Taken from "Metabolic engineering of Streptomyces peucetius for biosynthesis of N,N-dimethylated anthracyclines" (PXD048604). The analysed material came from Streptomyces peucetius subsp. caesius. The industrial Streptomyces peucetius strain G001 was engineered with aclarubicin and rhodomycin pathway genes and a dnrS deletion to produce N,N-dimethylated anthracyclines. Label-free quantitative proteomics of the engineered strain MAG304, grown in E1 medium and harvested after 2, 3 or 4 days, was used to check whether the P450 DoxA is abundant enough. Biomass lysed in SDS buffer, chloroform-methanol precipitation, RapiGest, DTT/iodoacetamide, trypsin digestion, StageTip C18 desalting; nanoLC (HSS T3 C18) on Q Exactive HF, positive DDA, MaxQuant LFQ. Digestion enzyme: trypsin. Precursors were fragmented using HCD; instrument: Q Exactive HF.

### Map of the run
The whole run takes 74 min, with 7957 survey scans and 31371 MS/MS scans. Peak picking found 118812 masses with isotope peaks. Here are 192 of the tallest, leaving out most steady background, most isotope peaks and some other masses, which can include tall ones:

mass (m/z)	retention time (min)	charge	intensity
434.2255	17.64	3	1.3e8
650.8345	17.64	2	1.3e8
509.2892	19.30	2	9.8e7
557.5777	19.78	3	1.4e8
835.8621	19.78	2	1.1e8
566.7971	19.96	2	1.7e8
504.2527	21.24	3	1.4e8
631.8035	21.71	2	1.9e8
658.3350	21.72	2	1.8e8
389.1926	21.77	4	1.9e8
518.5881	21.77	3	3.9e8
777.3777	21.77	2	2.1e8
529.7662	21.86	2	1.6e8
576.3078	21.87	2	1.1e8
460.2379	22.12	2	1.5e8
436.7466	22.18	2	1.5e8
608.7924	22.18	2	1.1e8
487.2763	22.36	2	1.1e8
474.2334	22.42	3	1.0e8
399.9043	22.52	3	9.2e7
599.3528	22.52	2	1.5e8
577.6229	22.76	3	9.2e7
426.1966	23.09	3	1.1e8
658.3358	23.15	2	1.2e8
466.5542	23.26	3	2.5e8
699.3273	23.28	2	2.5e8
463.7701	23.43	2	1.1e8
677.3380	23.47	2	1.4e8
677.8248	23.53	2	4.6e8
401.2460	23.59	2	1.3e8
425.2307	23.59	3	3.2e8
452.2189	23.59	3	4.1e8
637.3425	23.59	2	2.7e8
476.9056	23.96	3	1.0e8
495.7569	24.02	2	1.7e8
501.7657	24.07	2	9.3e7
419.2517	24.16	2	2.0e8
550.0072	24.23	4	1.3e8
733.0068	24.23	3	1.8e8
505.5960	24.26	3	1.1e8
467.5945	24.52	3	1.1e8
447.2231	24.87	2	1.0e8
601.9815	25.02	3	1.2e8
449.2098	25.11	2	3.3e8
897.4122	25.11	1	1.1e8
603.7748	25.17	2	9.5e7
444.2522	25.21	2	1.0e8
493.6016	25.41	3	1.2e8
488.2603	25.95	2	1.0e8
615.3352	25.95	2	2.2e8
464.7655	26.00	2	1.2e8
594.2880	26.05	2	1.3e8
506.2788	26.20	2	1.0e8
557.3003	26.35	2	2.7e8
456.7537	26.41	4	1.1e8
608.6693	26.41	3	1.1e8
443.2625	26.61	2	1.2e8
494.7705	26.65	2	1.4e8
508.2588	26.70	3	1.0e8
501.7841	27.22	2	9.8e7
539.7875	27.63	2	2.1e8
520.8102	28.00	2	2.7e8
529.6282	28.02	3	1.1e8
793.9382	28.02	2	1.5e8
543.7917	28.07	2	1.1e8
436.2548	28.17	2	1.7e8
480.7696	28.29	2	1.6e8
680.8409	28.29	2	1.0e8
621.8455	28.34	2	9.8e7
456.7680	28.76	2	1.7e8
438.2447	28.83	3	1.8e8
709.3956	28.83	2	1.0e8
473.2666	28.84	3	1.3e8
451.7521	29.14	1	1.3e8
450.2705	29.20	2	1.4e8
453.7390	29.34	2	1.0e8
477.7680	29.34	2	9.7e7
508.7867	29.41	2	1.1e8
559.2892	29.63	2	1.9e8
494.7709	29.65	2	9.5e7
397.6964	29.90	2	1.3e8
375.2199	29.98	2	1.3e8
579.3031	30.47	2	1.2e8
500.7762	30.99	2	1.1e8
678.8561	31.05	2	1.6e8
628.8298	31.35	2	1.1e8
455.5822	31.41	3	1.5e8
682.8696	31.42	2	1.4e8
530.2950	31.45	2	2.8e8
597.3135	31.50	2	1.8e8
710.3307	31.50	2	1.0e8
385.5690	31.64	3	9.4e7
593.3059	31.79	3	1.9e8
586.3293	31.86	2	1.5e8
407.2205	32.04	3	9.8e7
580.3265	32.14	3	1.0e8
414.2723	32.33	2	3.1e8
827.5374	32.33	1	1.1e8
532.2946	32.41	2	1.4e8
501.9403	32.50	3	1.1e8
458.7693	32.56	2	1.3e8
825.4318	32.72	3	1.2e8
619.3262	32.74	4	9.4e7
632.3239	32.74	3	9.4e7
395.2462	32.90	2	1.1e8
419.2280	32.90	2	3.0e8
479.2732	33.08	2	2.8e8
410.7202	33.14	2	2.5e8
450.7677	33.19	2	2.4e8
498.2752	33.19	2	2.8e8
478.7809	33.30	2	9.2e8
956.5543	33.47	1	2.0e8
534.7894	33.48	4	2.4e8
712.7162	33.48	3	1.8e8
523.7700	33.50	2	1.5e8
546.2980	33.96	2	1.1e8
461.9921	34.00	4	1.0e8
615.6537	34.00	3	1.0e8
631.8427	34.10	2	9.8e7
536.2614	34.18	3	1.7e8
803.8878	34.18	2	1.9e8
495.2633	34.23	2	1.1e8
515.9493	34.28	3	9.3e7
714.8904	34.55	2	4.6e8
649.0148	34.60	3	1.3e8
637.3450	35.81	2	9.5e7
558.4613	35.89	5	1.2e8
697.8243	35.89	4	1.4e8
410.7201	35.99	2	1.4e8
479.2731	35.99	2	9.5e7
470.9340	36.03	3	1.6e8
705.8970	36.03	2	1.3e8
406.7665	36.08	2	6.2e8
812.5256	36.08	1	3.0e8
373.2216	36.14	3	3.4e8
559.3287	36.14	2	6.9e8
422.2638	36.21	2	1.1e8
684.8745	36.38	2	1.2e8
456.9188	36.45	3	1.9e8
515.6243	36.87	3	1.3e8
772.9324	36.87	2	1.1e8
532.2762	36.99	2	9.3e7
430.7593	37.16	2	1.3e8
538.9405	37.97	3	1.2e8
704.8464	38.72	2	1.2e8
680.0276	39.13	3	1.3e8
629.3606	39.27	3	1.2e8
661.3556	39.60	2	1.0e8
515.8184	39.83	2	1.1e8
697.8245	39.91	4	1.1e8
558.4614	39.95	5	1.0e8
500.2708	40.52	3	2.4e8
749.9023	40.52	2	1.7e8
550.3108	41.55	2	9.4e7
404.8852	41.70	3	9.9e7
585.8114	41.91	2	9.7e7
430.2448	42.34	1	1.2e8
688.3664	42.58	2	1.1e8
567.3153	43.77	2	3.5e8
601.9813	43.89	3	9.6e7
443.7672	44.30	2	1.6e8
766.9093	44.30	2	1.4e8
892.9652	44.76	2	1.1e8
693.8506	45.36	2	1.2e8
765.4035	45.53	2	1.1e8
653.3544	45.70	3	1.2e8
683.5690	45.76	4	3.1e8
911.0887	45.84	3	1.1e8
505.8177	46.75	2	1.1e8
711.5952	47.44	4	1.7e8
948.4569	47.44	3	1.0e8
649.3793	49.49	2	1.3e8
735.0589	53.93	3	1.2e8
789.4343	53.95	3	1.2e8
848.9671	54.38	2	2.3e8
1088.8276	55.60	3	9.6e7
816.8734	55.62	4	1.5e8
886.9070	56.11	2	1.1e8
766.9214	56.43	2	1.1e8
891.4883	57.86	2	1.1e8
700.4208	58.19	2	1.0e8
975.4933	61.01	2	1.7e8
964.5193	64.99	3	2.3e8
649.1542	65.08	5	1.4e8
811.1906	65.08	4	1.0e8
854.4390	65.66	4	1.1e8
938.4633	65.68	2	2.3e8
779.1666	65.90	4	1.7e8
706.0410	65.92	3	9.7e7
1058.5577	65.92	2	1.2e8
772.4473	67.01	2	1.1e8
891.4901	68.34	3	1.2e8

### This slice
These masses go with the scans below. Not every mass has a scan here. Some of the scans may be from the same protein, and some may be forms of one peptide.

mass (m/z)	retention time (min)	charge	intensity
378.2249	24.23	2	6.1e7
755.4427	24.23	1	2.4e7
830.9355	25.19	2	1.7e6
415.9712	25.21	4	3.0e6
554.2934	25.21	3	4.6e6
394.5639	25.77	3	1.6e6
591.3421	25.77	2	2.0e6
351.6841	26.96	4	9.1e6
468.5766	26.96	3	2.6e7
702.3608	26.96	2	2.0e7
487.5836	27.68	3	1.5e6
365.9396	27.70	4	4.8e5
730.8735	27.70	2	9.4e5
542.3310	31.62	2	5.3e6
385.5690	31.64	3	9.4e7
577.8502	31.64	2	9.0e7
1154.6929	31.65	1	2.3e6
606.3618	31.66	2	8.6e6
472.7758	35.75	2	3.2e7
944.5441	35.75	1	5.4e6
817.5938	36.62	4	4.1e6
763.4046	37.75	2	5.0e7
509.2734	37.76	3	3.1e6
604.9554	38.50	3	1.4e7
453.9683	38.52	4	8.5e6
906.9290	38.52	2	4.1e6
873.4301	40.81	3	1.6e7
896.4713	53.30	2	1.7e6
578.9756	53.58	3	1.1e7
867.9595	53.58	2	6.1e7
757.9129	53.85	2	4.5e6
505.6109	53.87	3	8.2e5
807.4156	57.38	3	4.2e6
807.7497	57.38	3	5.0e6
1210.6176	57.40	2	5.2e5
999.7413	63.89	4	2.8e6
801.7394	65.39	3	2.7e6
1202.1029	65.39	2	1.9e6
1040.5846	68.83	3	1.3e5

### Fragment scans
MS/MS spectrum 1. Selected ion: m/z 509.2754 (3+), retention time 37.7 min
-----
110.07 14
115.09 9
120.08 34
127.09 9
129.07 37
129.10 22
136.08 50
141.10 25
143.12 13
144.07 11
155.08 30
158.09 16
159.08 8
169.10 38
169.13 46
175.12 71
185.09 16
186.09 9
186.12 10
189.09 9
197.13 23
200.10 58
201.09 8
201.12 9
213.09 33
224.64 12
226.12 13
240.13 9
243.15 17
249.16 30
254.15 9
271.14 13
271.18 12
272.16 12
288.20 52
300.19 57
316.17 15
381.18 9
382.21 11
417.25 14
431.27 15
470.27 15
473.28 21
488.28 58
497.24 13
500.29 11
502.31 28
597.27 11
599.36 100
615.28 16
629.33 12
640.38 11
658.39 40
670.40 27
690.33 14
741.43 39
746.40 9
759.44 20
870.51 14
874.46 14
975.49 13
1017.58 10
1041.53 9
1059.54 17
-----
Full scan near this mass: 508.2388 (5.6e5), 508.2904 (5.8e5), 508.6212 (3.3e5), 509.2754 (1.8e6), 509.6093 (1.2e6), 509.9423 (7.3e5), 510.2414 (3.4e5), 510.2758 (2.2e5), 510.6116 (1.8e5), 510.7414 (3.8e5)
Ion assignments: 175.12 = y(1); 288.20 = y(2); 417.25 = y(3); 488.28 = y(4); 658.39 = y(6); 759.44 = y(7); 874.46 = y(8); 1059.54 = y(10); 129.07 = b(2); 200.10 = b(3); 271.14 = b(4); 158.09 = y(1)-NH3; 271.18 = y(2)-NH3; 470.27 = y(4)-H2O; 640.38 = y(6)-H2O; 741.43 = y(7)-H2O; 1041.53 = y(10)-H2O; 243.15 = a(4); 240.13 = int. AAP; 254.15 = int. PVG; 272.16 = int. TGL; 382.21 = int. PVGQ; 497.24 = int. PVGQD
Putative peptide: AGAAPVGQDTGLAEIR (0.90)
From: Phosphomannomutase/phosphoglucomutase (OGH68_13780, A0ABY6I626)

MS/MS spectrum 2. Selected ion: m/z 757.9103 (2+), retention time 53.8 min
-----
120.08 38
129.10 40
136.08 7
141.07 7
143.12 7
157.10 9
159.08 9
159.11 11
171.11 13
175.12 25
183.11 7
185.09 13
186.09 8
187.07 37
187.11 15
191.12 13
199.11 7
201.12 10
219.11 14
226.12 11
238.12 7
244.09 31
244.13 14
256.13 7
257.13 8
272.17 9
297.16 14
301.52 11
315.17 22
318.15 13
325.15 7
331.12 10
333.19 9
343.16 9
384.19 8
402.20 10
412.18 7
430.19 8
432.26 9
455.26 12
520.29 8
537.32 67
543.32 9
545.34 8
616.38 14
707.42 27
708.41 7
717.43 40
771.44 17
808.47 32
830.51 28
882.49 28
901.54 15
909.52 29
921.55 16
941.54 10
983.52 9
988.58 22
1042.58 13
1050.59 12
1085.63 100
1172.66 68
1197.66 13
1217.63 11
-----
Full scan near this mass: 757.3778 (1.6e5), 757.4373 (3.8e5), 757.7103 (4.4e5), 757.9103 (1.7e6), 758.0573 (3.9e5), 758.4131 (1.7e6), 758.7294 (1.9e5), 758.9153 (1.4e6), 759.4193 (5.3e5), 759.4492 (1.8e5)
Ion assignments: 175.12 = y(1); 333.19 = y(3); 432.26 = y(4); 545.34 = y(5); 616.38 = y(6); 717.43 = y(7); 830.51 = y(8); 901.54 = y(9); 988.58 = y(10); 1085.63 = y(11); 543.32 = y(11)++; 1172.66 = y(12); 187.07 = b(2); 244.09 = b(3); 343.16 = b(4); 430.19 = b(5); 325.15 = b(4)-H2O; 412.18 = b(5)-H2O; 159.08 = a(2); 315.17 = a(4); 402.20 = a(5); 129.10 = int. GV-CO; 143.12 = int. VA-CO; 157.10 = int. GV; 159.11 = int. VS-CO; 171.11 = int. VA; 185.09 = int. SP; 187.11 = int. VS; 226.12 = int. GVS-H2O; 238.12 = int. PSA-H2O; 244.13 = int. GVS; 256.13 = int. PSA
Putative peptide: GEGVSPSAITALVASR (0.90)
From: Phosphomannomutase/phosphoglucomutase (OGH68_13780, A0ABY6I626)

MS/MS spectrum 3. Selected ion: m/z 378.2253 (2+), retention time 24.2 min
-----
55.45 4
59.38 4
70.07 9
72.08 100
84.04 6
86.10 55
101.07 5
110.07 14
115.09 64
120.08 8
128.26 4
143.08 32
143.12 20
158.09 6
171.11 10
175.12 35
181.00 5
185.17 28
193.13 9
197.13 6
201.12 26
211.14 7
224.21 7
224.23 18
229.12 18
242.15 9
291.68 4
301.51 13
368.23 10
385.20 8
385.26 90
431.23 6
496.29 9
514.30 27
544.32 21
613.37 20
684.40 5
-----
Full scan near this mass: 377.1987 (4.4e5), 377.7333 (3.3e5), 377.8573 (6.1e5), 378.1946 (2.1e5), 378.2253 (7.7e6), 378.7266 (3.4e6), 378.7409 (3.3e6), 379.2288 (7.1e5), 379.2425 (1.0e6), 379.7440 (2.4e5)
Ion assignments: 175.12 = y(1); 385.26 = y(3); 514.30 = y(4); 613.37 = y(5); 143.08 = b(2); 242.15 = b(3); 158.09 = y(1)-NH3; 368.23 = y(3)-NH3; 496.29 = y(4)-H2O; 115.09 = a(2); 143.12 = int. AV-CO; 171.11 = int. AV; 201.12 = int. VE-CO; 211.14 = int. PL; 229.12 = int. VE; 70.07 = imm(P); 72.08 = imm(V); 84.04 = imm(E-H2O); 86.10 = imm(L/I)
Putative peptide: AAVEPLR (0.99)
From: Chaperonin GroEL (groL, A0ABY6IDB0)

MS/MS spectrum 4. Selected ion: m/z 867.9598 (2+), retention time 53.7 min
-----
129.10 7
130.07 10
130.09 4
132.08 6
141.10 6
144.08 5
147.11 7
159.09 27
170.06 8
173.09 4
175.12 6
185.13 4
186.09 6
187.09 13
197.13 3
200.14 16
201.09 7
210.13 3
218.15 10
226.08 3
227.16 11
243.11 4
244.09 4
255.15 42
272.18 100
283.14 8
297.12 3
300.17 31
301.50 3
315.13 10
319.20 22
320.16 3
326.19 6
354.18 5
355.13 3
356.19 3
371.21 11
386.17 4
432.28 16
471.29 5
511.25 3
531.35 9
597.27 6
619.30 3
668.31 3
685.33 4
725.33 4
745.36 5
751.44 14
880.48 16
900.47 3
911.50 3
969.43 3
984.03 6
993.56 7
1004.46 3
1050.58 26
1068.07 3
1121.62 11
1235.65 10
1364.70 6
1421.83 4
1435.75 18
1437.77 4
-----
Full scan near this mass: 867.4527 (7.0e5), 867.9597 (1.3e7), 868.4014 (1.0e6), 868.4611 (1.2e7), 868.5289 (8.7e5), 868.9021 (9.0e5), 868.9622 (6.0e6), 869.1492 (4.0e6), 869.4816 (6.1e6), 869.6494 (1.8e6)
Ion assignments: 147.11 = y(1); 218.15 = y(2); 319.20 = y(3); 432.28 = y(4); 531.35 = y(5); 751.44 = y(7); 880.48 = y(8); 993.56 = y(9); 1050.58 = y(10); 1121.62 = y(11); 1235.65 = y(12); 1364.70 = y(13); 1435.75 = y(14); 300.17 = b(2); 371.21 = b(3); 685.33 = b(6); 129.10 = y(1)-H2O; 130.09 = y(1)-NH3; 597.27 = b(5)-NH3; 668.31 = b(6)-NH3; 725.33 = b(7)-NH3; 272.18 = a(2); 173.09 = int. TA; 185.13 = int. IA; 186.09 = int. NA; 201.09 = int. AE; 226.08 = int. EN-H2O; 243.11 = int. NAG; 244.09 = int. EN; 297.12 = int. AEN-H2O; 315.13 = int. AEN; 320.16 = int. GYV; 356.19 = int. NAGL; 386.17 = int. AENA; 159.09 = imm(W)
Putative peptide: WIAENAGLEGYVITAK (0.99)
From: Chaperonin GroEL (groL, A0ABY6IDB0)

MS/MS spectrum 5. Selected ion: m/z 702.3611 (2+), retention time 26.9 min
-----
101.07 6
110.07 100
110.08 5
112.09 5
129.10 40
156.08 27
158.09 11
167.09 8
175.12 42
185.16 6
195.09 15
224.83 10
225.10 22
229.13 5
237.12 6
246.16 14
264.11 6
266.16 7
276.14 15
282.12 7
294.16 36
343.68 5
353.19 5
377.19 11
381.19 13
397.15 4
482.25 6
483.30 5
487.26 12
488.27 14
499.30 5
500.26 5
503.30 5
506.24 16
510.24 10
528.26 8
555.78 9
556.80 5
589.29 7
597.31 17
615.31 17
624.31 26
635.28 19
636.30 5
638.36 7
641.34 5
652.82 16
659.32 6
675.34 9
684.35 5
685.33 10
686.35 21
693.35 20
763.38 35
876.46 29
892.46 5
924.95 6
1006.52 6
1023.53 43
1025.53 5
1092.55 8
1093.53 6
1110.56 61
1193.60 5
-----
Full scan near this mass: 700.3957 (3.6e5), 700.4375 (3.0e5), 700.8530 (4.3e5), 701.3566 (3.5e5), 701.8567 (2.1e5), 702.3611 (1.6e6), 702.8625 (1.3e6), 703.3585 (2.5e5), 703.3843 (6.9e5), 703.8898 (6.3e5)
Ion assignments: 175.12 = y(1); 246.16 = y(2); 377.19 = y(3); 506.24 = y(4); 635.28 = y(5); 763.38 = y(6); 876.46 = y(7); 1023.53 = y(8); 1110.56 = y(9); 555.78 = y(9)++; 624.31 = y(10)++; 652.82 = y(11)++; 294.16 = b(3); 381.19 = b(4); 528.26 = b(5); 641.34 = b(6); 615.31 = b(11)++; 158.09 = y(1)-NH3; 229.13 = y(2)-NH3; 1092.55 = y(9)-H2O; 1093.53 = y(9)-NH3; 276.14 = b(3)-H2O; 510.24 = b(5)-H2O; 129.10 = a(2); 266.16 = a(3); 353.19 = a(4); 500.26 = a(5); 693.35 = parent-H2O++; 167.09 = int. GH-CO; 195.09 = int. GH; 225.10 = int. HS; 264.11 = int. GHS-H2O; 282.12 = int. GHS; 110.07 = imm(H); 112.09 = imm(R-NH3)
Putative peptide: VGHSFIKEEMAR (0.99)
From: Phosphomannomutase/phosphoglucomutase (OGH68_13780, A0ABY6I626)

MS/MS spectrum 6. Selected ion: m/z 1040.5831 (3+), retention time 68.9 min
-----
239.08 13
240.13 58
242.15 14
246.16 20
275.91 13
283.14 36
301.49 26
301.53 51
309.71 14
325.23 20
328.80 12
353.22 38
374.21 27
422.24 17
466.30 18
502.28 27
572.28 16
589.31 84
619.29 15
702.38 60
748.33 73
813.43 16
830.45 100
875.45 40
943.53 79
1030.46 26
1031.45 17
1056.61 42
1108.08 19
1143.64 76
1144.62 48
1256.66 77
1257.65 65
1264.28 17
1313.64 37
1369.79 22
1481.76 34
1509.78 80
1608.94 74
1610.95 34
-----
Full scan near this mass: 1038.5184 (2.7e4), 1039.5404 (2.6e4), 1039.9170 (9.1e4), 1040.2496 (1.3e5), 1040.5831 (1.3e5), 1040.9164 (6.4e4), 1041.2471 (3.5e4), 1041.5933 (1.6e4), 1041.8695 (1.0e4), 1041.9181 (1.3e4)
Ion assignments: 246.16 = y(2); 374.21 = y(3); 502.28 = y(4); 589.31 = y(5); 702.38 = y(6); 830.45 = y(7); 943.53 = y(8); 1056.61 = y(9); 1143.64 = y(10); 1369.79 = y(12); 1608.94 = y(15); 619.29 = b(5); 748.33 = b(6); 1030.46 = b(9); 572.28 = b(10)++; 1313.64 = b(12); 1509.78 = b(14); 1144.62 = b(22)++; 813.43 = y(7)-NH3; 240.13 = int. PAA; 283.14 = int. PGQ; 353.22 = int. PAAL; 466.30 = int. PAALL
Putative peptide: RMTTEEPGQLLGPVPAALLSLLQISQQAR selected as M+2 (0.99)

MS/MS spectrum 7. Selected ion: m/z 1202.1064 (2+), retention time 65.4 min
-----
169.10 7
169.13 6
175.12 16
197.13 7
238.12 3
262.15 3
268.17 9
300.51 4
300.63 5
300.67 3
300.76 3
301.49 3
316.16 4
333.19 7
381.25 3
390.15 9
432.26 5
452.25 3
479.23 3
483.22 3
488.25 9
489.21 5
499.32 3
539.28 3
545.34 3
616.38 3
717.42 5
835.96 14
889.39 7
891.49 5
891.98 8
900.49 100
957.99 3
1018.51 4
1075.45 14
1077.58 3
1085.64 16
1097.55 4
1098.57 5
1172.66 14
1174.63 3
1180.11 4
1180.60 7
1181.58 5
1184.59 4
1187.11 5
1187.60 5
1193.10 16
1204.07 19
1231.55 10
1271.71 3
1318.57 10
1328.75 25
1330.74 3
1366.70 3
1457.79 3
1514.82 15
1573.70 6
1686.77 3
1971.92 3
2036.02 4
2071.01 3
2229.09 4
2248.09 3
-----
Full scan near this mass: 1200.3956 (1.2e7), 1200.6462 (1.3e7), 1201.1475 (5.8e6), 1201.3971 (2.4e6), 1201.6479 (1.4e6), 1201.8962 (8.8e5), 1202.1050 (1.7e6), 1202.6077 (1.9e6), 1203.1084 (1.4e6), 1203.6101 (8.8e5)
Compared with scan 2, this peptide measures about 888.39 Da heavier. Recurring here: that scan's y(1), y(3), y(4), y(5), y(6), y(7), y(11) and y(12). Moved by the same mass: scan 2's b(2) to 1075.45 (b(9) here), b(4) to 1231.55 (b(11) here), b(5) to 1318.57 (b(12) here).
Ion assignments: 175.12 = y(1); 262.15 = y(2); 333.19 = y(3); 432.26 = y(4); 545.34 = y(5); 616.38 = y(6); 717.42 = y(7); 1085.64 = y(11); 1172.66 = y(12); 1271.71 = y(13); 1328.75 = y(14); 1457.79 = y(15); 1514.82 = y(16); 835.96 = y(17)++; 900.49 = y(18)++; 957.99 = y(19)++; 390.15 = b(3); 489.21 = b(4); 889.39 = b(7); 1075.45 = b(9); 1231.55 = b(11); 1318.57 = b(12); 1573.70 = b(15); 1686.77 = b(16); 1971.92 = b(19); 2071.01 = b(20); 2229.09 = b(22); 316.16 = y(3)-NH3; 891.49 = y(18)-H2O++; 891.98 = y(18)-NH3++; 1193.10 = parent-H2O++
Putative peptide: C(pyrocam)FVVDERGEGVSPSAITALVASR (0.70)
From: Phosphomannomutase/phosphoglucomutase (OGH68_13780, A0ABY6I626), if the peptide is right

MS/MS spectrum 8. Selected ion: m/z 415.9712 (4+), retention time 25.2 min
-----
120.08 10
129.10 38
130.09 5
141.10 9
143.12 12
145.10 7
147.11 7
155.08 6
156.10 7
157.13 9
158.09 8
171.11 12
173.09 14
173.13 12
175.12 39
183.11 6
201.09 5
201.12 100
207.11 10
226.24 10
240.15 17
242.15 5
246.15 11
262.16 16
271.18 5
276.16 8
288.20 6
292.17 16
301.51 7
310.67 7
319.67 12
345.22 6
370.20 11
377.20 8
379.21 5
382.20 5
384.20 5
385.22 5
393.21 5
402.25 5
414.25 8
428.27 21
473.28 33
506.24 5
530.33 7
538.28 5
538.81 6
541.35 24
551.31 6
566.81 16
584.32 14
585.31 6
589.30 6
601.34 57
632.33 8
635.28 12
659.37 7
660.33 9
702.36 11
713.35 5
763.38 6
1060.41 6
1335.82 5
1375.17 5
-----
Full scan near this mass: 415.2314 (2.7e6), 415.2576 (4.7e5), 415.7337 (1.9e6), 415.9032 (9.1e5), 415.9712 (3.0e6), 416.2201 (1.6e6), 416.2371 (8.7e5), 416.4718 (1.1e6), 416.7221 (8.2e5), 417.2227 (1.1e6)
Relative to scan 5, the neutral mass is about 257.15 Da heavier. Recurring here: scan 5's y(1), y(2), y(3), y(4), y(5) and y(6). Shifted by that mass: that scan's b(3) to 551.31 (b(5) here).
Ion assignments: 175.12 = y(1); 246.15 = y(2); 377.20 = y(3); 506.24 = y(4); 635.28 = y(5); 763.38 = y(6); 702.36 = y(12)++; 414.25 = b(4); 551.31 = b(5); 276.16 = b(5)++; 319.67 = b(6)++; 393.21 = b(7)++; 158.09 = y(1)-NH3; 240.15 = b(2)-H2O; 310.67 = b(6)-H2O++; 384.20 = b(7)-H2O++; 120.08 = imm(F)
Putative peptide: TRVGHSFIKEEMAR (0.99)
From: Phosphomannomutase/phosphoglucomutase (OGH68_13780, A0ABY6I626)

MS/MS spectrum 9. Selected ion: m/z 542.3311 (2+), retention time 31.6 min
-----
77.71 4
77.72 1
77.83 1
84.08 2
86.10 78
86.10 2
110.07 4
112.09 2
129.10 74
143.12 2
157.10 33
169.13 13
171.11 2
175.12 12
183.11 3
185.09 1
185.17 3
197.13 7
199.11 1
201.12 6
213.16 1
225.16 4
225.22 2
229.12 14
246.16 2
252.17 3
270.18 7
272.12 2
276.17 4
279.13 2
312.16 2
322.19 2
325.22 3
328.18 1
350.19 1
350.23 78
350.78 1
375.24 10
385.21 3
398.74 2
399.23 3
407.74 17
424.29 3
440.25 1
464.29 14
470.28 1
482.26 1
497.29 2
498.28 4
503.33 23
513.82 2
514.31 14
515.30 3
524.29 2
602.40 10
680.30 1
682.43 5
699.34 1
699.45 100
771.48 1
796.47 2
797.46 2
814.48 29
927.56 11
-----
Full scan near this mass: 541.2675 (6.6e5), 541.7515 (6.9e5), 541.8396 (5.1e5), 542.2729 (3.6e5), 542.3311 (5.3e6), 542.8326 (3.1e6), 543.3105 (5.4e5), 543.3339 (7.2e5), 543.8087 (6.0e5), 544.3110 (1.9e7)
Ion assignments: 175.12 = y(1); 276.17 = y(2); 375.24 = y(3); 503.33 = y(4); 602.40 = y(5); 699.45 = y(6); 350.23 = y(6)++; 814.48 = y(7); 407.74 = y(7)++; 927.56 = y(8); 464.29 = y(8)++; 513.82 = y(9)++; 157.10 = b(2); 270.18 = b(3); 385.21 = b(4); 482.26 = b(5); 682.43 = y(6)-NH3; 796.47 = y(7)-H2O; 398.74 = y(7)-H2O++; 399.23 = y(7)-NH3++; 252.17 = b(3)-H2O; 129.10 = a(2); 169.13 = int. PV-CO; 183.11 = int. VT-H2O; 185.17 = int. VI-CO; 197.13 = int. PV; 201.12 = int. VT; 213.16 = int. VI; 229.12 = int. ID; 312.16 = int. DPV; 325.22 = int. PVK; 328.18 = int. VID; 424.29 = int. PVKV; 440.25 = int. DPVK; 84.08 = imm(K-NH3); 86.10 = imm(L/I); 112.09 = imm(R-NH3)
Putative peptide: GVIDPVKVTR (0.99)
From: Chaperonin GroEL (groL, A0ABY6IDB0)

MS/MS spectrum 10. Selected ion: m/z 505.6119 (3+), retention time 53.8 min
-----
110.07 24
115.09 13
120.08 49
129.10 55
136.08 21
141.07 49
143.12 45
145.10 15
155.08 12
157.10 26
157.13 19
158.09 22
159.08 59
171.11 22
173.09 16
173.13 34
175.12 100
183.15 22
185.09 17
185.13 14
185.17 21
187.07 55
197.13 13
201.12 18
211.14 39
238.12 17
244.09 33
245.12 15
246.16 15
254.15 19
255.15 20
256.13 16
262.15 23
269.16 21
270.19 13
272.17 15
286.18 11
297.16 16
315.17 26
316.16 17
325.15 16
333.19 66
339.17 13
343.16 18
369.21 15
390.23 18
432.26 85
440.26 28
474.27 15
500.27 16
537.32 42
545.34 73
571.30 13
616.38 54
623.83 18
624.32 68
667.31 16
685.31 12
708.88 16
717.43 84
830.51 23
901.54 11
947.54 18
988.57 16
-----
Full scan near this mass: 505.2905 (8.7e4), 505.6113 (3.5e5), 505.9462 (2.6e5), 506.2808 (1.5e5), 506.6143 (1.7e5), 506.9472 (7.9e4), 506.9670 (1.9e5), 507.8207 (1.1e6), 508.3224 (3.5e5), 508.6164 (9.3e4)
Same neutral mass as scan 2, in a different charge state and at about the same time. Shared peaks include that scan's y(1), y(3), y(4), y(5), y(6), y(7), y(8) and y(9).
Ion assignments: 175.12 = y(1); 262.15 = y(2); 333.19 = y(3); 432.26 = y(4); 545.34 = y(5); 616.38 = y(6); 717.43 = y(7); 830.51 = y(8); 901.54 = y(9); 187.07 = b(2); 244.09 = b(3); 343.16 = b(4); 685.31 = b(8); 158.09 = y(1)-NH3; 245.12 = y(2)-NH3; 316.16 = y(3)-NH3; 325.15 = b(4)-H2O; 667.31 = b(8)-H2O; 159.08 = a(2); 315.17 = a(4); 129.10 = int. GV-CO; 143.12 = int. VA-CO; 145.10 = int. TA-CO; 155.08 = int. TA-H2O; 157.10 = int. GV; 157.13 = int. AI-CO; 171.11 = int. VA; 173.09 = int. TA; 185.09 = int. SP; 185.13 = int. AI; 238.12 = int. PSA-H2O; 256.13 = int. PSA; 286.18 = int. AIT; 369.21 = int. PSAI
Putative peptide: GEGVSPSAITALVASR (0.99)
From: Phosphomannomutase/phosphoglucomutase (OGH68_13780, A0ABY6I626)

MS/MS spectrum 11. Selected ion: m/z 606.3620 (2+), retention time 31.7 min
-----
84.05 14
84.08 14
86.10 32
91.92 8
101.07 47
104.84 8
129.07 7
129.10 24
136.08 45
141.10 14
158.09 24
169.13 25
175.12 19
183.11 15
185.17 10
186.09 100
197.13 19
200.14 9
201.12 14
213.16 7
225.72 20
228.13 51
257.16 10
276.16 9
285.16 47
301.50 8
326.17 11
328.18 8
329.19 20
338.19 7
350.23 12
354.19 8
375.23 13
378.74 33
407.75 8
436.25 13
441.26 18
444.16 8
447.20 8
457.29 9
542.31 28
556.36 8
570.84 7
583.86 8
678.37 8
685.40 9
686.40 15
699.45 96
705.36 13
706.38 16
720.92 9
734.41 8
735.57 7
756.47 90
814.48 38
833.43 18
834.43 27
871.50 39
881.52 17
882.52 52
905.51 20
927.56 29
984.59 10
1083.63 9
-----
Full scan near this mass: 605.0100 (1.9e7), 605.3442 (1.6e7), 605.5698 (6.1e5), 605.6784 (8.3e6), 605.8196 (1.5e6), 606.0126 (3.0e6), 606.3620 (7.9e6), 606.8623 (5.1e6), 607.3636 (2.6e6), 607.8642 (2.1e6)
Ion assignments: 175.12 = y(1); 276.16 = y(2); 375.23 = y(3); 699.45 = y(6); 350.23 = y(6)++; 814.48 = y(7); 407.75 = y(7)++; 927.56 = y(8); 1083.63 = y(10); 129.07 = b(1); 186.09 = b(2); 285.16 = b(3); 101.07 = a(1); 158.09 = a(2); 257.16 = a(3); 326.17 = int. IDP; 328.18 = int. VID; 84.08 = imm(K-NH3); 86.10 = imm(L/I)
Putative peptide: (cam)-AGVIDPVKVTR (0.45); else AGVIDPVK(cam)VTR (0.10)
From: Chaperonin GroEL (groL, A0ABY6IDB0), if the peptide is right

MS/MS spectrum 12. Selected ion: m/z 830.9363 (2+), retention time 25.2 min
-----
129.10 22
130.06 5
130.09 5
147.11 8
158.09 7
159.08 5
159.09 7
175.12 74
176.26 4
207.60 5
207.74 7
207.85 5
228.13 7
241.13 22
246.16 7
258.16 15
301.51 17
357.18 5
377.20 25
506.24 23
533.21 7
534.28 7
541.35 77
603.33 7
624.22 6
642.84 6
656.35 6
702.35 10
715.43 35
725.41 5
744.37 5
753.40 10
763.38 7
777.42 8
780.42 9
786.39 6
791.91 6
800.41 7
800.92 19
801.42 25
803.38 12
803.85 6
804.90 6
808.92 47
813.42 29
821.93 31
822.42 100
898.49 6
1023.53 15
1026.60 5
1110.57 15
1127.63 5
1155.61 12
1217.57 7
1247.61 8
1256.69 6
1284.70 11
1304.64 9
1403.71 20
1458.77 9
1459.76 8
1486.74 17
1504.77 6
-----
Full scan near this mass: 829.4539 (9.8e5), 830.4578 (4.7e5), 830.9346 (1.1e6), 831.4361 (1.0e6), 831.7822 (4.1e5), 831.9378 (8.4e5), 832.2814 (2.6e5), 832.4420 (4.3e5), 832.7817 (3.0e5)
The same neutral mass as scan 8, at another charge and at about the same time. Shared peaks include that scan's y(1), y(2), y(3), y(4), y(6) and y(12)++.
Ion assignments: 175.12 = y(1); 246.16 = y(2); 377.20 = y(3); 506.24 = y(4); 763.38 = y(6); 1023.53 = y(8); 1110.57 = y(9); 1247.61 = y(10); 1304.64 = y(11); 1403.71 = y(12); 702.35 = y(12)++; 780.42 = y(13)++; 258.16 = b(2); 898.49 = b(8); 1026.60 = b(9); 1155.61 = b(10); 642.84 = b(11)++; 1486.74 = b(13); 158.09 = y(1)-NH3; 241.13 = b(2)-NH3; 534.28 = b(5)-NH3; 1127.63 = a(10); 821.93 = parent-H2O++; 822.42 = parent-NH3++
Putative peptide: TRVGHSFIKEEMAR (0.99)
From: Phosphomannomutase/phosphoglucomutase (OGH68_13780, A0ABY6I626)

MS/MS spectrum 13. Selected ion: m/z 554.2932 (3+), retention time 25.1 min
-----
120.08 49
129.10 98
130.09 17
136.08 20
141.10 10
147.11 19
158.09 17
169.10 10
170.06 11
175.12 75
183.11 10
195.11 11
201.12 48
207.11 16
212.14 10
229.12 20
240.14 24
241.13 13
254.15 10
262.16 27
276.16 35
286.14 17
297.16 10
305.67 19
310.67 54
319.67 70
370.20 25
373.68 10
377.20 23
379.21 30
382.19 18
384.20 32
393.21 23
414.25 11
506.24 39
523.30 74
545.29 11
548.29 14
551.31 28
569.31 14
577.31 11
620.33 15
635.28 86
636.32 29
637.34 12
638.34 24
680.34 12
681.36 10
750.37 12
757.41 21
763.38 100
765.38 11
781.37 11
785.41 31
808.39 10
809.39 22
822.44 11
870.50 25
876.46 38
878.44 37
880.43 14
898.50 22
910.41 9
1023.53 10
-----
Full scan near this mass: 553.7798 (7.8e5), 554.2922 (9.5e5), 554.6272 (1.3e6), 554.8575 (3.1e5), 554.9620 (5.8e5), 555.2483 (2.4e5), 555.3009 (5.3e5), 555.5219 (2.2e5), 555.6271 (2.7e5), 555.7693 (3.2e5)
The same neutral mass as scan 12, in a different charge state and at about the same time. The peaks in common include scan 12's b(8), y(1), y(3), y(4), y(6) and y(8).
Ion assignments: 175.12 = y(1); 377.20 = y(3); 506.24 = y(4); 635.28 = y(5); 763.38 = y(6); 382.19 = y(6)++; 876.46 = y(7); 1023.53 = y(8); 414.25 = b(4); 551.31 = b(5); 276.16 = b(5)++; 638.34 = b(6); 319.67 = b(6)++; 785.41 = b(7); 393.21 = b(7)++; 898.50 = b(8); 158.09 = y(1)-NH3; 373.68 = y(6)-NH3++; 240.14 = b(2)-H2O; 241.13 = b(2)-NH3; 620.33 = b(6)-H2O; 310.67 = b(6)-H2O++; 384.20 = b(7)-H2O++; 569.31 = b(10)-H2O++; 757.41 = a(7); 870.50 = a(8); 548.29 = parent-H2O+++; 120.08 = imm(F)
Putative peptide: TRVGHSFIKEEMAR (0.99)
From: Phosphomannomutase/phosphoglucomutase (OGH68_13780, A0ABY6I626)

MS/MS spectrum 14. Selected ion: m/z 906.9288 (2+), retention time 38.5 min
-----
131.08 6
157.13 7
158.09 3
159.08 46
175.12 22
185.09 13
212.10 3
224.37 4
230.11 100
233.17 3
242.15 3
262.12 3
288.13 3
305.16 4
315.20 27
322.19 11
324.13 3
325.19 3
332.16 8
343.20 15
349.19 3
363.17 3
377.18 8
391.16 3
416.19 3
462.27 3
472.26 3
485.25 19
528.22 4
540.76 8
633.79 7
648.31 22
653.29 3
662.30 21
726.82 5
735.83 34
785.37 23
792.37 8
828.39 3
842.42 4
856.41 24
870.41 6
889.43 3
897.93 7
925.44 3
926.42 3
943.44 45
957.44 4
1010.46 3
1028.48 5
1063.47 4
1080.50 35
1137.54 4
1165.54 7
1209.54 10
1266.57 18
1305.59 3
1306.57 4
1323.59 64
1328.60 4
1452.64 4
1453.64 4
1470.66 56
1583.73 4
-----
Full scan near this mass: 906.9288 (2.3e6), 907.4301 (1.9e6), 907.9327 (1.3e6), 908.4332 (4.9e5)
Ion assignments: 175.12 = y(1); 322.19 = y(2); 485.25 = y(3); 648.31 = y(4); 785.37 = y(5); 856.41 = y(6); 943.44 = y(7); 1080.50 = y(8); 540.76 = y(8)++; 1209.54 = y(9); 1266.57 = y(10); 633.79 = y(10)++; 1323.59 = y(11); 662.30 = y(11)++; 1470.66 = y(12); 735.83 = y(12)++; 792.37 = y(13)++; 159.08 = b(2); 230.11 = b(3); 343.20 = b(4); 870.41 = b(9); 957.44 = b(10); 1028.48 = b(11); 1165.54 = b(12); 1328.60 = b(13); 158.09 = y(1)-NH3; 305.16 = y(2)-NH3; 925.44 = y(7)-H2O; 926.42 = y(7)-NH3; 1063.47 = y(8)-NH3; 1305.59 = y(11)-H2O; 1306.57 = y(11)-NH3; 653.29 = y(11)-H2O++; 1452.64 = y(12)-H2O; 1453.64 = y(12)-NH3; 726.82 = y(12)-H2O++; 212.10 = b(3)-H2O; 325.19 = b(4)-H2O; 472.26 = b(5)-H2O; 1010.46 = b(11)-H2O; 131.08 = a(2); 315.20 = a(4); 842.42 = a(9); 897.93 = parent-H2O++; 242.15 = int. GAI; 262.12 = int. FGG; 324.13 = int. GEH; 391.16 = int. FGGE
Putative peptide: TGAIFGGEHSAHYYFR (0.99)
From: Phosphomannomutase/phosphoglucomutase (OGH68_13780, A0ABY6I626)

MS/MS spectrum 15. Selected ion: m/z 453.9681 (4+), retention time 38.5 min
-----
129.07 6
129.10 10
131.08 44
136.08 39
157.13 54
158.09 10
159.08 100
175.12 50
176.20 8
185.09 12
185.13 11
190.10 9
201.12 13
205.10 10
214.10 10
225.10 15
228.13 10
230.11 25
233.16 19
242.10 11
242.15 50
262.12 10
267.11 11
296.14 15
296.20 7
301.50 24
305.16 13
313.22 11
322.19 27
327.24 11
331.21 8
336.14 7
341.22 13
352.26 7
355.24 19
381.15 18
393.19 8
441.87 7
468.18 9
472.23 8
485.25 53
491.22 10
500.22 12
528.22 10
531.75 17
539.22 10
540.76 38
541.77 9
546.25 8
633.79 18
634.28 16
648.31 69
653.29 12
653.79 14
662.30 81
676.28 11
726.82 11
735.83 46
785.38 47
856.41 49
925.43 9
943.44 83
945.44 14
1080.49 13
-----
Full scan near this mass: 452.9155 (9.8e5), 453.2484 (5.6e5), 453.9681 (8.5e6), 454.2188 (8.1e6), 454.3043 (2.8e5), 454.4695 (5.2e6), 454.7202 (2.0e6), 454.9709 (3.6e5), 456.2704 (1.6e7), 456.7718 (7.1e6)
The same neutral mass as scan 14, in a different charge state and at about the same time. Shared peaks include scan 14's y(5), y(6), y(7), y(8), y(8)++, y(10)++, y(11)++ and y(12)++.
Ion assignments: 175.12 = y(1); 322.19 = y(2); 485.25 = y(3); 648.31 = y(4); 785.38 = y(5); 393.19 = y(5)++; 856.41 = y(6); 943.44 = y(7); 472.23 = y(7)++; 1080.49 = y(8); 540.76 = y(8)++; 633.79 = y(10)++; 662.30 = y(11)++; 441.87 = y(11)+++; 735.83 = y(12)++; 159.08 = b(2); 230.11 = b(3); 158.09 = y(1)-NH3; 305.16 = y(2)-NH3; 925.43 = y(7)-H2O; 531.75 = y(8)-H2O++; 653.29 = y(11)-H2O++; 726.82 = y(12)-H2O++; 131.08 = a(2); 129.07 = int. GA; 157.13 = int. AI-CO; 185.13 = int. AI; 205.10 = int. FG; 225.10 = int. HS; 242.15 = int. GAI; 262.12 = int. FGG; 267.11 = int. EH; 296.14 = int. HSA; 381.15 = int. GGEH; 136.08 = imm(Y); 653.79 = y(11)-H2O++ isotope
Putative peptide: TGAIFGGEHSAHYYFR (0.99)
From: Phosphomannomutase/phosphoglucomutase (OGH68_13780, A0ABY6I626)

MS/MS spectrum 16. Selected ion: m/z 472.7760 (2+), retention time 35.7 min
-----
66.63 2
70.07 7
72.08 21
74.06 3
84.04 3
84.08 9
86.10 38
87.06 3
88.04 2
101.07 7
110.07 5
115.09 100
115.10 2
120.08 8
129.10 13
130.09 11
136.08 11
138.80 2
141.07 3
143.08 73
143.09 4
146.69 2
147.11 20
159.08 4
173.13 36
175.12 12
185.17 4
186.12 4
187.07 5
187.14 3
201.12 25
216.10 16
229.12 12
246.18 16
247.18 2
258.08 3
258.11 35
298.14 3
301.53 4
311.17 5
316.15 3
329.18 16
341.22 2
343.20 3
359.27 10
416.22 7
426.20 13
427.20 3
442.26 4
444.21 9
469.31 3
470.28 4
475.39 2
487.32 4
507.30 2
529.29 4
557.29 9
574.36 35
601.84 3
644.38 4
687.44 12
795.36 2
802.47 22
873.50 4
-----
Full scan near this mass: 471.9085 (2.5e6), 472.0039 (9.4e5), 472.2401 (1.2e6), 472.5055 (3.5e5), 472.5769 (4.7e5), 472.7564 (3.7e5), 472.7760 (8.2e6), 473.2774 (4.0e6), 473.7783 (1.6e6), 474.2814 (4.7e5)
Ion assignments: 147.11 = y(1); 246.18 = y(2); 359.27 = y(3); 487.32 = y(4); 574.36 = y(5); 687.44 = y(6); 802.47 = y(7); 873.50 = y(8); 143.08 = b(2); 258.11 = b(3); 129.10 = y(1)-H2O; 130.09 = y(1)-NH3; 469.31 = y(4)-H2O; 115.09 = a(2); 159.08 = int. AD-CO; 173.13 = int. LS-CO; 187.07 = int. AD; 201.12 = int. LS; 216.10 = int. SQ; 229.12 = int. DL; 298.14 = int. DLS-H2O; 311.17 = int. LSQ-H2O; 316.15 = int. DLS; 329.18 = int. LSQ; 341.22 = int. QIV; 442.26 = int. LSQI; 444.21 = int. DLSQ; 72.08 = imm(V); 84.04 = imm(Q-NH3); 84.08 = imm(K-NH3); 86.10 = imm(L/I); 88.04 = imm(D); 101.07 = imm(Q)
Putative peptide: AADLSQIVK (0.99)
From: Phosphomannomutase/phosphoglucomutase (OGH68_13780, A0ABY6I626)

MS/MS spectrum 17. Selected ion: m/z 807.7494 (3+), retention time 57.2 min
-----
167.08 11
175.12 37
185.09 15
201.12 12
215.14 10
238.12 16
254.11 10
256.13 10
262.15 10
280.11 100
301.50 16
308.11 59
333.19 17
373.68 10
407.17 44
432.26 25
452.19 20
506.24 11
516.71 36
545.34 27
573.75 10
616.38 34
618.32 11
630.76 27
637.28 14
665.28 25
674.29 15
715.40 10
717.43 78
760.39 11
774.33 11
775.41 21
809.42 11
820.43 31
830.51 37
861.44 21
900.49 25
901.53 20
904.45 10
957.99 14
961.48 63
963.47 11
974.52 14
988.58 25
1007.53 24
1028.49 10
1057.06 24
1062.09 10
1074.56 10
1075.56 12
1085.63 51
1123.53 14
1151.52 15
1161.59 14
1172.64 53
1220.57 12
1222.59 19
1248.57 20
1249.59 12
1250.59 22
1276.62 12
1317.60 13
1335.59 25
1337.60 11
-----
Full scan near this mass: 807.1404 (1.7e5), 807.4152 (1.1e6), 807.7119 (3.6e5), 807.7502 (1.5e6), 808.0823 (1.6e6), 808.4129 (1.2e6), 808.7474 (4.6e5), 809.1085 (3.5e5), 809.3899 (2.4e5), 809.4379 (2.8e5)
Ion assignments: 175.12 = y(1); 262.15 = y(2); 333.19 = y(3); 432.26 = y(4); 545.34 = y(5); 616.38 = y(6); 717.43 = y(7); 830.51 = y(8); 901.53 = y(9); 988.58 = y(10); 1085.63 = y(11); 900.49 = y(18)++; 957.99 = y(19)++; 1007.53 = y(20)++; 1057.06 = y(21)++; 308.11 = b(2); 407.17 = b(3); 506.24 = b(4); 1248.57 = b(11); 1335.59 = b(12); 1317.60 = b(12)-H2O; 280.11 = a(2); 1220.57 = a(11); 167.08 = int. SP-H2O; 185.09 = int. SP; 215.14 = int. IT; 238.12 = int. PSA-H2O; 256.13 = int. PSA
Putative peptide: C(cam)FVVDERGEGVSPSAITALVASR selected as M+1 (0.99)
From: Phosphomannomutase/phosphoglucomutase (OGH68_13780, A0ABY6I626)

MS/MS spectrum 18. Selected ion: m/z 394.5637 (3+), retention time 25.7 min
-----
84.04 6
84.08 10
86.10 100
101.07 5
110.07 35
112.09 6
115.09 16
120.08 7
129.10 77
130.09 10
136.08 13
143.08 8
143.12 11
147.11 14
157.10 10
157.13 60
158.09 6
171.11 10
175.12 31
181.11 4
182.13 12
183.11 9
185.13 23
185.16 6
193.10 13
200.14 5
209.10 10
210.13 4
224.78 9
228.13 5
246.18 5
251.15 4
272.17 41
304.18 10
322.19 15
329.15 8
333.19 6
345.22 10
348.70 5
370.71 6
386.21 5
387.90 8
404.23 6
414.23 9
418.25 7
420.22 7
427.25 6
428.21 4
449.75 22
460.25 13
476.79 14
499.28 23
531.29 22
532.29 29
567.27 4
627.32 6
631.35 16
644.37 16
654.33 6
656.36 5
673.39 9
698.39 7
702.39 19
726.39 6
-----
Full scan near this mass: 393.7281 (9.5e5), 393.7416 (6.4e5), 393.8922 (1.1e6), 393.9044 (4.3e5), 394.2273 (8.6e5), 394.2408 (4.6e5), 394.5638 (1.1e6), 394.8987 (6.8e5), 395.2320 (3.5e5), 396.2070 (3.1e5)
Ion assignments: 175.12 = y(1); 333.19 = y(3); 404.23 = y(4); 532.29 = y(6); 631.35 = y(7); 702.39 = y(8); 420.22 = y(9)++; 157.10 = b(2); 228.13 = b(3); 158.09 = y(1)-NH3; 386.21 = y(4)-H2O; 210.13 = b(3)-H2O; 129.10 = a(2); 200.14 = a(3); 322.19 = int. ALH; 86.10 = imm(L/I); 110.07 = imm(H); 112.09 = imm(R-NH3)
Putative peptide: GVALHAVGAASAR selected as M+2 (0.90)

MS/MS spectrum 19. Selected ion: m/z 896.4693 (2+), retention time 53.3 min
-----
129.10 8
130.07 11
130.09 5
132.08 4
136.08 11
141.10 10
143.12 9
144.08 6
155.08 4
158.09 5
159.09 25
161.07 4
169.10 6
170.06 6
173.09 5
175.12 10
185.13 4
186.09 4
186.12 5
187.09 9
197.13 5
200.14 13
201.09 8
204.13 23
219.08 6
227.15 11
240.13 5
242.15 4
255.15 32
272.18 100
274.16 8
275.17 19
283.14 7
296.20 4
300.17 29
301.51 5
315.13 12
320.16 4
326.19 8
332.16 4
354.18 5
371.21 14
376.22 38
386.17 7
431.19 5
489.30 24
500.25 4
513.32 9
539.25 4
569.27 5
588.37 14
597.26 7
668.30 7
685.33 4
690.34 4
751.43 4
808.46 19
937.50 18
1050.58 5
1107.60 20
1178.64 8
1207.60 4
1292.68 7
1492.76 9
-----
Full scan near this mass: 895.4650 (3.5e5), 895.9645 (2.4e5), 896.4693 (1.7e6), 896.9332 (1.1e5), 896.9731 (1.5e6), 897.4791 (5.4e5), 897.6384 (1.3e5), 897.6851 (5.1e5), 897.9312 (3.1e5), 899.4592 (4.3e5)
Ion assignments: no ion series assigned
Putative peptide: no confident match

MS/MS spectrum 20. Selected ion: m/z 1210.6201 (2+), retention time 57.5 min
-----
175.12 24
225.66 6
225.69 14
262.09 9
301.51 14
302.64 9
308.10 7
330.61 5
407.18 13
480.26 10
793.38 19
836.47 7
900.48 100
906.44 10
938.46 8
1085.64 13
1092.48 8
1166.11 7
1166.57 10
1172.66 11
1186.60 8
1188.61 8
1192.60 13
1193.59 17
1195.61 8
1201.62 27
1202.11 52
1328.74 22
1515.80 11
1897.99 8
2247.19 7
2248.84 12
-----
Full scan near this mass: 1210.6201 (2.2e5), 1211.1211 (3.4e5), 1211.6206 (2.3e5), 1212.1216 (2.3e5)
Relative to scan 2, this peptide measures about 905.42 Da heavier. Shared peaks include scan 2's y(1), y(11) and y(12). Shifted by that mass: that scan's b(2) to 1092.48 (b(9) here).
Ion assignments: 175.12 = y(1); 1085.64 = y(11); 1172.66 = y(12); 1328.74 = y(14); 900.48 = y(18)++; 308.10 = b(2); 407.18 = b(3); 1092.48 = b(9); 938.46 = b(18)++; 1897.99 = y(19)-NH3; 1201.62 = parent-H2O++; 1202.11 = parent-NH3++
Putative peptide: C(cam)FVVDERGEGVSPSAITALVASR (0.90)
From: Phosphomannomutase/phosphoglucomutase (OGH68_13780, A0ABY6I626)

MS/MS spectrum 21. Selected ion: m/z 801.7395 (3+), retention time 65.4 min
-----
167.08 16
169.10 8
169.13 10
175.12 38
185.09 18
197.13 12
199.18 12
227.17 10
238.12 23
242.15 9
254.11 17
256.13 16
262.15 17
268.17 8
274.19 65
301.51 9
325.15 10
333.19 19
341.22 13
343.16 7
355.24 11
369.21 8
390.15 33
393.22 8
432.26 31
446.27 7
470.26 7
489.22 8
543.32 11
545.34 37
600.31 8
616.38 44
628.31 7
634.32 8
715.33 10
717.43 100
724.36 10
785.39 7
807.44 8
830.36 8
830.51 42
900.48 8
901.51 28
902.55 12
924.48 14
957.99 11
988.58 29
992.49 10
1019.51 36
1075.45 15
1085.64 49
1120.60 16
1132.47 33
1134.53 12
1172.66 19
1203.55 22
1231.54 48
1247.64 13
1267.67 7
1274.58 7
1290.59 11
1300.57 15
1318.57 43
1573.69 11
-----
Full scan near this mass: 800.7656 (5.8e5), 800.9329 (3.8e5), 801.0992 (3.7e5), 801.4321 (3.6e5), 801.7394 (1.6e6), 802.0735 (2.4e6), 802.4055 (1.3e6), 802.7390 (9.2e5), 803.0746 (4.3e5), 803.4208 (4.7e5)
Relative to scan 20, the neutral mass is about 17.03 Da lighter. Recurring here: that scan's y(1), y(11), y(12) and y(18)++. Shifted by that mass: that scan's b(3) to 390.15, b(9) to 1075.45.
Ion assignments: 175.12 = y(1); 262.15 = y(2); 333.19 = y(3); 432.26 = y(4); 545.34 = y(5); 616.38 = y(6); 717.43 = y(7); 830.51 = y(8); 988.58 = y(10); 1085.64 = y(11); 543.32 = y(11)++; 1172.66 = y(12); 900.48 = y(18)++; 957.99 = y(19)++; 390.15 = b(3); 489.22 = b(4); 1075.45 = b(9); 1132.47 = b(10); 1231.54 = b(11); 1318.57 = b(12); 1573.69 = b(15); 1300.57 = b(12)-H2O; 1203.55 = a(11); 1290.59 = a(12); 167.08 = int. SP-H2O; 185.09 = int. SP; 238.12 = int. PSA-H2O; 256.13 = int. PSA; 343.16 = int. GEGV; 369.21 = int. PSAI; 470.26 = int. PSAIT
Putative peptide: C(pyrocam)FVVDERGEGVSPSAITALVASR (0.70)
From: Phosphomannomutase/phosphoglucomutase (OGH68_13780, A0ABY6I626), if the peptide is right

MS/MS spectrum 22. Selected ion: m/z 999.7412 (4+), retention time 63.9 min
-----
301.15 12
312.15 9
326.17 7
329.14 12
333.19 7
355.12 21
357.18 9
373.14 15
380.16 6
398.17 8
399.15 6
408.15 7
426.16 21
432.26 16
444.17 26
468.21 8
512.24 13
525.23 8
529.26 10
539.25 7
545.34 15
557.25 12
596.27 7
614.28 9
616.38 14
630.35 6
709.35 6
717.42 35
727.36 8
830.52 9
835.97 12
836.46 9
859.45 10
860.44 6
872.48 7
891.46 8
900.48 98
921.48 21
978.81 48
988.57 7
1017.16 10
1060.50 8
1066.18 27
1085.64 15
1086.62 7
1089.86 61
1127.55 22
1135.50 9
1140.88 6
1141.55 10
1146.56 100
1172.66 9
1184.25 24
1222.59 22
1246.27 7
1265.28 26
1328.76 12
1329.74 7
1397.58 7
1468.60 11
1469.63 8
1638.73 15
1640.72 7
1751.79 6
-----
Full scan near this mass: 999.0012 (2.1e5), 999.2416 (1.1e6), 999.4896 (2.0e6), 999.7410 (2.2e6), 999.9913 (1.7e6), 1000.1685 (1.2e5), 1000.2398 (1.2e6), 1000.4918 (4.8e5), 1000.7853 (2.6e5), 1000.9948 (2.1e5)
Ion assignments: 333.19 = y(3); 432.26 = y(4); 545.34 = y(5); 616.38 = y(6); 717.42 = y(7); 830.52 = y(8); 988.57 = y(10); 1085.64 = y(11); 1172.66 = y(12); 1328.76 = y(14); 835.97 = y(17)++; 900.48 = y(18)++; 859.45 = y(24)+++; 921.48 = y(26)+++; 978.81 = y(28)+++; 1017.16 = y(29)+++; 1066.18 = y(30)+++; 1089.86 = y(31)+++; 1127.55 = y(32)+++; 1146.56 = y(33)+++; 1184.25 = y(34)+++; 1222.59 = y(35)+++; 1246.27 = y(36)+++; 1265.28 = y(37)+++; 329.14 = b(4); 444.17 = b(5); 557.25 = b(6); 614.28 = b(7); 727.36 = b(8); 1060.50 = b(11); 426.16 = b(5)-H2O; 539.25 = b(6)-H2O; 596.27 = b(7)-H2O; 709.35 = b(8)-H2O; 301.15 = a(4); 529.26 = a(6); 357.18 = int. GADL; 373.14 = int. EGAD
Putative peptide: AEGADLGLAFDGDADRC(cam)FVVDERGEGVSPSAITALVASR selected as M+2 (0.99)
From: Phosphomannomutase/phosphoglucomutase (OGH68_13780, A0ABY6I626)

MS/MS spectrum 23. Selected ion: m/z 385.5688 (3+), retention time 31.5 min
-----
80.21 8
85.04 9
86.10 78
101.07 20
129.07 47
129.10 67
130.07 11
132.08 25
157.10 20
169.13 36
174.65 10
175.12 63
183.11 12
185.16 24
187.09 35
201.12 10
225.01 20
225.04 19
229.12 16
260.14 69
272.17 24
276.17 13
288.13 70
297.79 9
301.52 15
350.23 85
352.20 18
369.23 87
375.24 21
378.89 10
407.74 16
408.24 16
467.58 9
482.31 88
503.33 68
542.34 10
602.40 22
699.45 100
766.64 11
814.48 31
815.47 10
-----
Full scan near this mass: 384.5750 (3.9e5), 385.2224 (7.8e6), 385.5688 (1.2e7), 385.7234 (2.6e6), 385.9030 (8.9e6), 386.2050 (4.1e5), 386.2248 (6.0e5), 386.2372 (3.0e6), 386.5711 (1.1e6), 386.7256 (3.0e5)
Relative to scan 9, this peptide measures about 71.04 Da heavier. The two peak together, so the shorter may have broken off the longer in the ion source. Recurring here: scan 9's y(2), y(3), y(4), y(5), y(6), y(6)++, y(7) and y(7)++.
Ion assignments: 175.12 = y(1); 276.17 = y(2); 375.24 = y(3); 503.33 = y(4); 602.40 = y(5); 699.45 = y(6); 350.23 = y(6)++; 814.48 = y(7); 407.74 = y(7)++; 542.34 = y(10)++; 129.07 = b(2); 101.07 = a(2); 129.10 = int. GV-CO; 157.10 = int. GV; 183.11 = int. VT-H2O; 201.12 = int. VT; 229.12 = int. ID; 86.10 = imm(L/I); 408.24 = y(7)++ isotope
Putative peptide: AGVIDPVKVTR (0.99)
From: Chaperonin GroEL (groL, A0ABY6IDB0)

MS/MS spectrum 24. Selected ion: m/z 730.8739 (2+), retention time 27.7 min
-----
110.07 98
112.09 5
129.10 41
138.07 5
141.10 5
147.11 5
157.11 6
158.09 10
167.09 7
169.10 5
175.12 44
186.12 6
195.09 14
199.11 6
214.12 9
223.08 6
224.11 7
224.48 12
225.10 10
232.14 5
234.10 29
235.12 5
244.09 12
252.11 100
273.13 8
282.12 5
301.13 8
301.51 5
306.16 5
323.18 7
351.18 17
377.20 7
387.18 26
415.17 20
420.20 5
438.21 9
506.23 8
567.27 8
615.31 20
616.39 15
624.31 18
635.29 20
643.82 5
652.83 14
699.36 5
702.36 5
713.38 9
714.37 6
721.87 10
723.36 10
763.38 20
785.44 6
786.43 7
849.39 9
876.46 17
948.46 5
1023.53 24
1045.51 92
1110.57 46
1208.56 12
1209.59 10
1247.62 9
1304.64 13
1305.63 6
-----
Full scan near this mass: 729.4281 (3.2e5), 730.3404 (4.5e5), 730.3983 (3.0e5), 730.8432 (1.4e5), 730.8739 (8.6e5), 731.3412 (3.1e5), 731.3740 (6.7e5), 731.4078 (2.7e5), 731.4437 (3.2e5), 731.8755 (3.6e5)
Against scan 5, the neutral mass is about 57.03 Da heavier. The peaks in common include that scan's y(1), y(3), y(6), y(7), y(8), y(9), y(10)++ and y(11)++. Moved by the same mass: scan 5's b(3) to 351.18, b(4) to 438.21.
Ion assignments: 175.12 = y(1); 377.20 = y(3); 763.38 = y(6); 876.46 = y(7); 1023.53 = y(8); 1110.57 = y(9); 1247.62 = y(10); 624.31 = y(10)++; 1304.64 = y(11); 652.83 = y(11)++; 214.12 = b(2); 351.18 = b(3); 438.21 = b(4); 157.11 = y(1)-H2O; 158.09 = y(1)-NH3; 615.31 = y(10)-H2O++; 420.20 = b(4)-H2O; 567.27 = b(5)-H2O; 129.10 = a(1); 186.12 = a(2); 323.18 = a(3); 721.87 = parent-H2O++; 167.09 = int. GH-CO; 195.09 = int. GH; 225.10 = int. HS; 282.12 = int. GHS; 110.07 = imm(H); 112.09 = imm(R-NH3)
Putative peptide: (cam)-VGHSFIKEEMAR (0.85)
From: Phosphomannomutase/phosphoglucomutase (OGH68_13780, A0ABY6I626)

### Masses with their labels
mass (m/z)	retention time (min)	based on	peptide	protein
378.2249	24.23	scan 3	AAVEPLR	groL
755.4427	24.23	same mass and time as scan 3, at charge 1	AAVEPLR	groL
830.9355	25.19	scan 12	TRVGHSFIKEEMAR	Phosphomannomutase/phosphoglucomutase (A0ABY6I626)
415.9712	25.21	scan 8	TRVGHSFIKEEMAR	Phosphomannomutase/phosphoglucomutase (A0ABY6I626)
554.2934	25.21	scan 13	TRVGHSFIKEEMAR	Phosphomannomutase/phosphoglucomutase (A0ABY6I626)
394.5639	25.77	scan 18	GVALHAVGAASAR selected as M+2	-
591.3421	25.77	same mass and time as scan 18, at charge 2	GVALHAVGAASAR selected as M+2	-
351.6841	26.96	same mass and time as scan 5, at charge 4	VGHSFIKEEMAR	Phosphomannomutase/phosphoglucomutase (A0ABY6I626)
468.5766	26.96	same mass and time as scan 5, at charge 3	VGHSFIKEEMAR	Phosphomannomutase/phosphoglucomutase (A0ABY6I626)
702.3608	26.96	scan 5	VGHSFIKEEMAR	Phosphomannomutase/phosphoglucomutase (A0ABY6I626)
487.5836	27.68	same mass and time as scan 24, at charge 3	(cam)-VGHSFIKEEMAR	Phosphomannomutase/phosphoglucomutase (A0ABY6I626)
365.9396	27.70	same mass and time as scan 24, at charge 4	(cam)-VGHSFIKEEMAR	Phosphomannomutase/phosphoglucomutase (A0ABY6I626)
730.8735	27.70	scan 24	(cam)-VGHSFIKEEMAR	Phosphomannomutase/phosphoglucomutase (A0ABY6I626)
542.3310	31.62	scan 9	GVIDPVKVTR	groL
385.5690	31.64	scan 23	AGVIDPVKVTR	groL
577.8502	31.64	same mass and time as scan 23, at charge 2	AGVIDPVKVTR	groL
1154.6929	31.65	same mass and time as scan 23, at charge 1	AGVIDPVKVTR	groL
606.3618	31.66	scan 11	(cam)-AGVIDPVKVTR (only a guess)	groL, if the peptide is right
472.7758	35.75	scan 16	AADLSQIVK	Phosphomannomutase/phosphoglucomutase (A0ABY6I626)
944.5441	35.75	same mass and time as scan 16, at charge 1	AADLSQIVK	Phosphomannomutase/phosphoglucomutase (A0ABY6I626)
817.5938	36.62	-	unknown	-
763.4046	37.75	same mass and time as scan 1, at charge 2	AGAAPVGQDTGLAEIR	Phosphomannomutase/phosphoglucomutase (A0ABY6I626)
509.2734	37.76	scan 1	AGAAPVGQDTGLAEIR	Phosphomannomutase/phosphoglucomutase (A0ABY6I626)
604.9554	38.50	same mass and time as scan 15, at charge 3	TGAIFGGEHSAHYYFR	Phosphomannomutase/phosphoglucomutase (A0ABY6I626)
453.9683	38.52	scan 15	TGAIFGGEHSAHYYFR	Phosphomannomutase/phosphoglucomutase (A0ABY6I626)
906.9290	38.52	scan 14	TGAIFGGEHSAHYYFR	Phosphomannomutase/phosphoglucomutase (A0ABY6I626)
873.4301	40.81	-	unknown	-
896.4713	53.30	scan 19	unknown	-
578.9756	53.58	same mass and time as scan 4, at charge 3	WIAENAGLEGYVITAK	groL
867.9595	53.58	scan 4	WIAENAGLEGYVITAK	groL
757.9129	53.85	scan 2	GEGVSPSAITALVASR	Phosphomannomutase/phosphoglucomutase (A0ABY6I626)
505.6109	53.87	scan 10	GEGVSPSAITALVASR	Phosphomannomutase/phosphoglucomutase (A0ABY6I626)
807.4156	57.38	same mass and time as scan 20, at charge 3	C(cam)FVVDERGEGVSPSAITALVASR	Phosphomannomutase/phosphoglucomutase (A0ABY6I626)
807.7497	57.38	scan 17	C(cam)FVVDERGEGVSPSAITALVASR selected as M+1	Phosphomannomutase/phosphoglucomutase (A0ABY6I626)
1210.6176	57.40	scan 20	C(cam)FVVDERGEGVSPSAITALVASR	Phosphomannomutase/phosphoglucomutase (A0ABY6I626)
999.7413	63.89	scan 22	AEGADLGLAFDGDADRC(cam)FVVDERGEGVSPSAITALVASR selected as M+2	Phosphomannomutase/phosphoglucomutase (A0ABY6I626)
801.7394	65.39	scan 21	C(pyrocam)FVVDERGEGVSPSAITALVASR (uncertain)	Phosphomannomutase/phosphoglucomutase (A0ABY6I626), if the peptide is right
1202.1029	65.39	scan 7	C(pyrocam)FVVDERGEGVSPSAITALVASR (uncertain)	Phosphomannomutase/phosphoglucomutase (A0ABY6I626), if the peptide is right
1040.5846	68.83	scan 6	RMTTEEPGQLLGPVPAALLSLLQISQQAR selected as M+2	-

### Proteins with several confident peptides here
- Scans 1, 2, 5, 8, 10, 12, 13, 14, 15, 16, 17, 20, 22 and 24: 8 peptides of Phosphomannomutase/phosphoglucomutase (OGH68_13780, A0ABY6I626). These scans cover residues 2-10, 113-128, 233-271 and 305-334 of its 453 residues. Scans 7 and 21 may belong here too.
- Scans 3, 4, 9 and 23: 4 peptides of Chaperonin GroEL (groL, A0ABY6IDB0). These scans cover residues 446-468 and 491-501 of its 542 residues. Scan 11 may belong here too.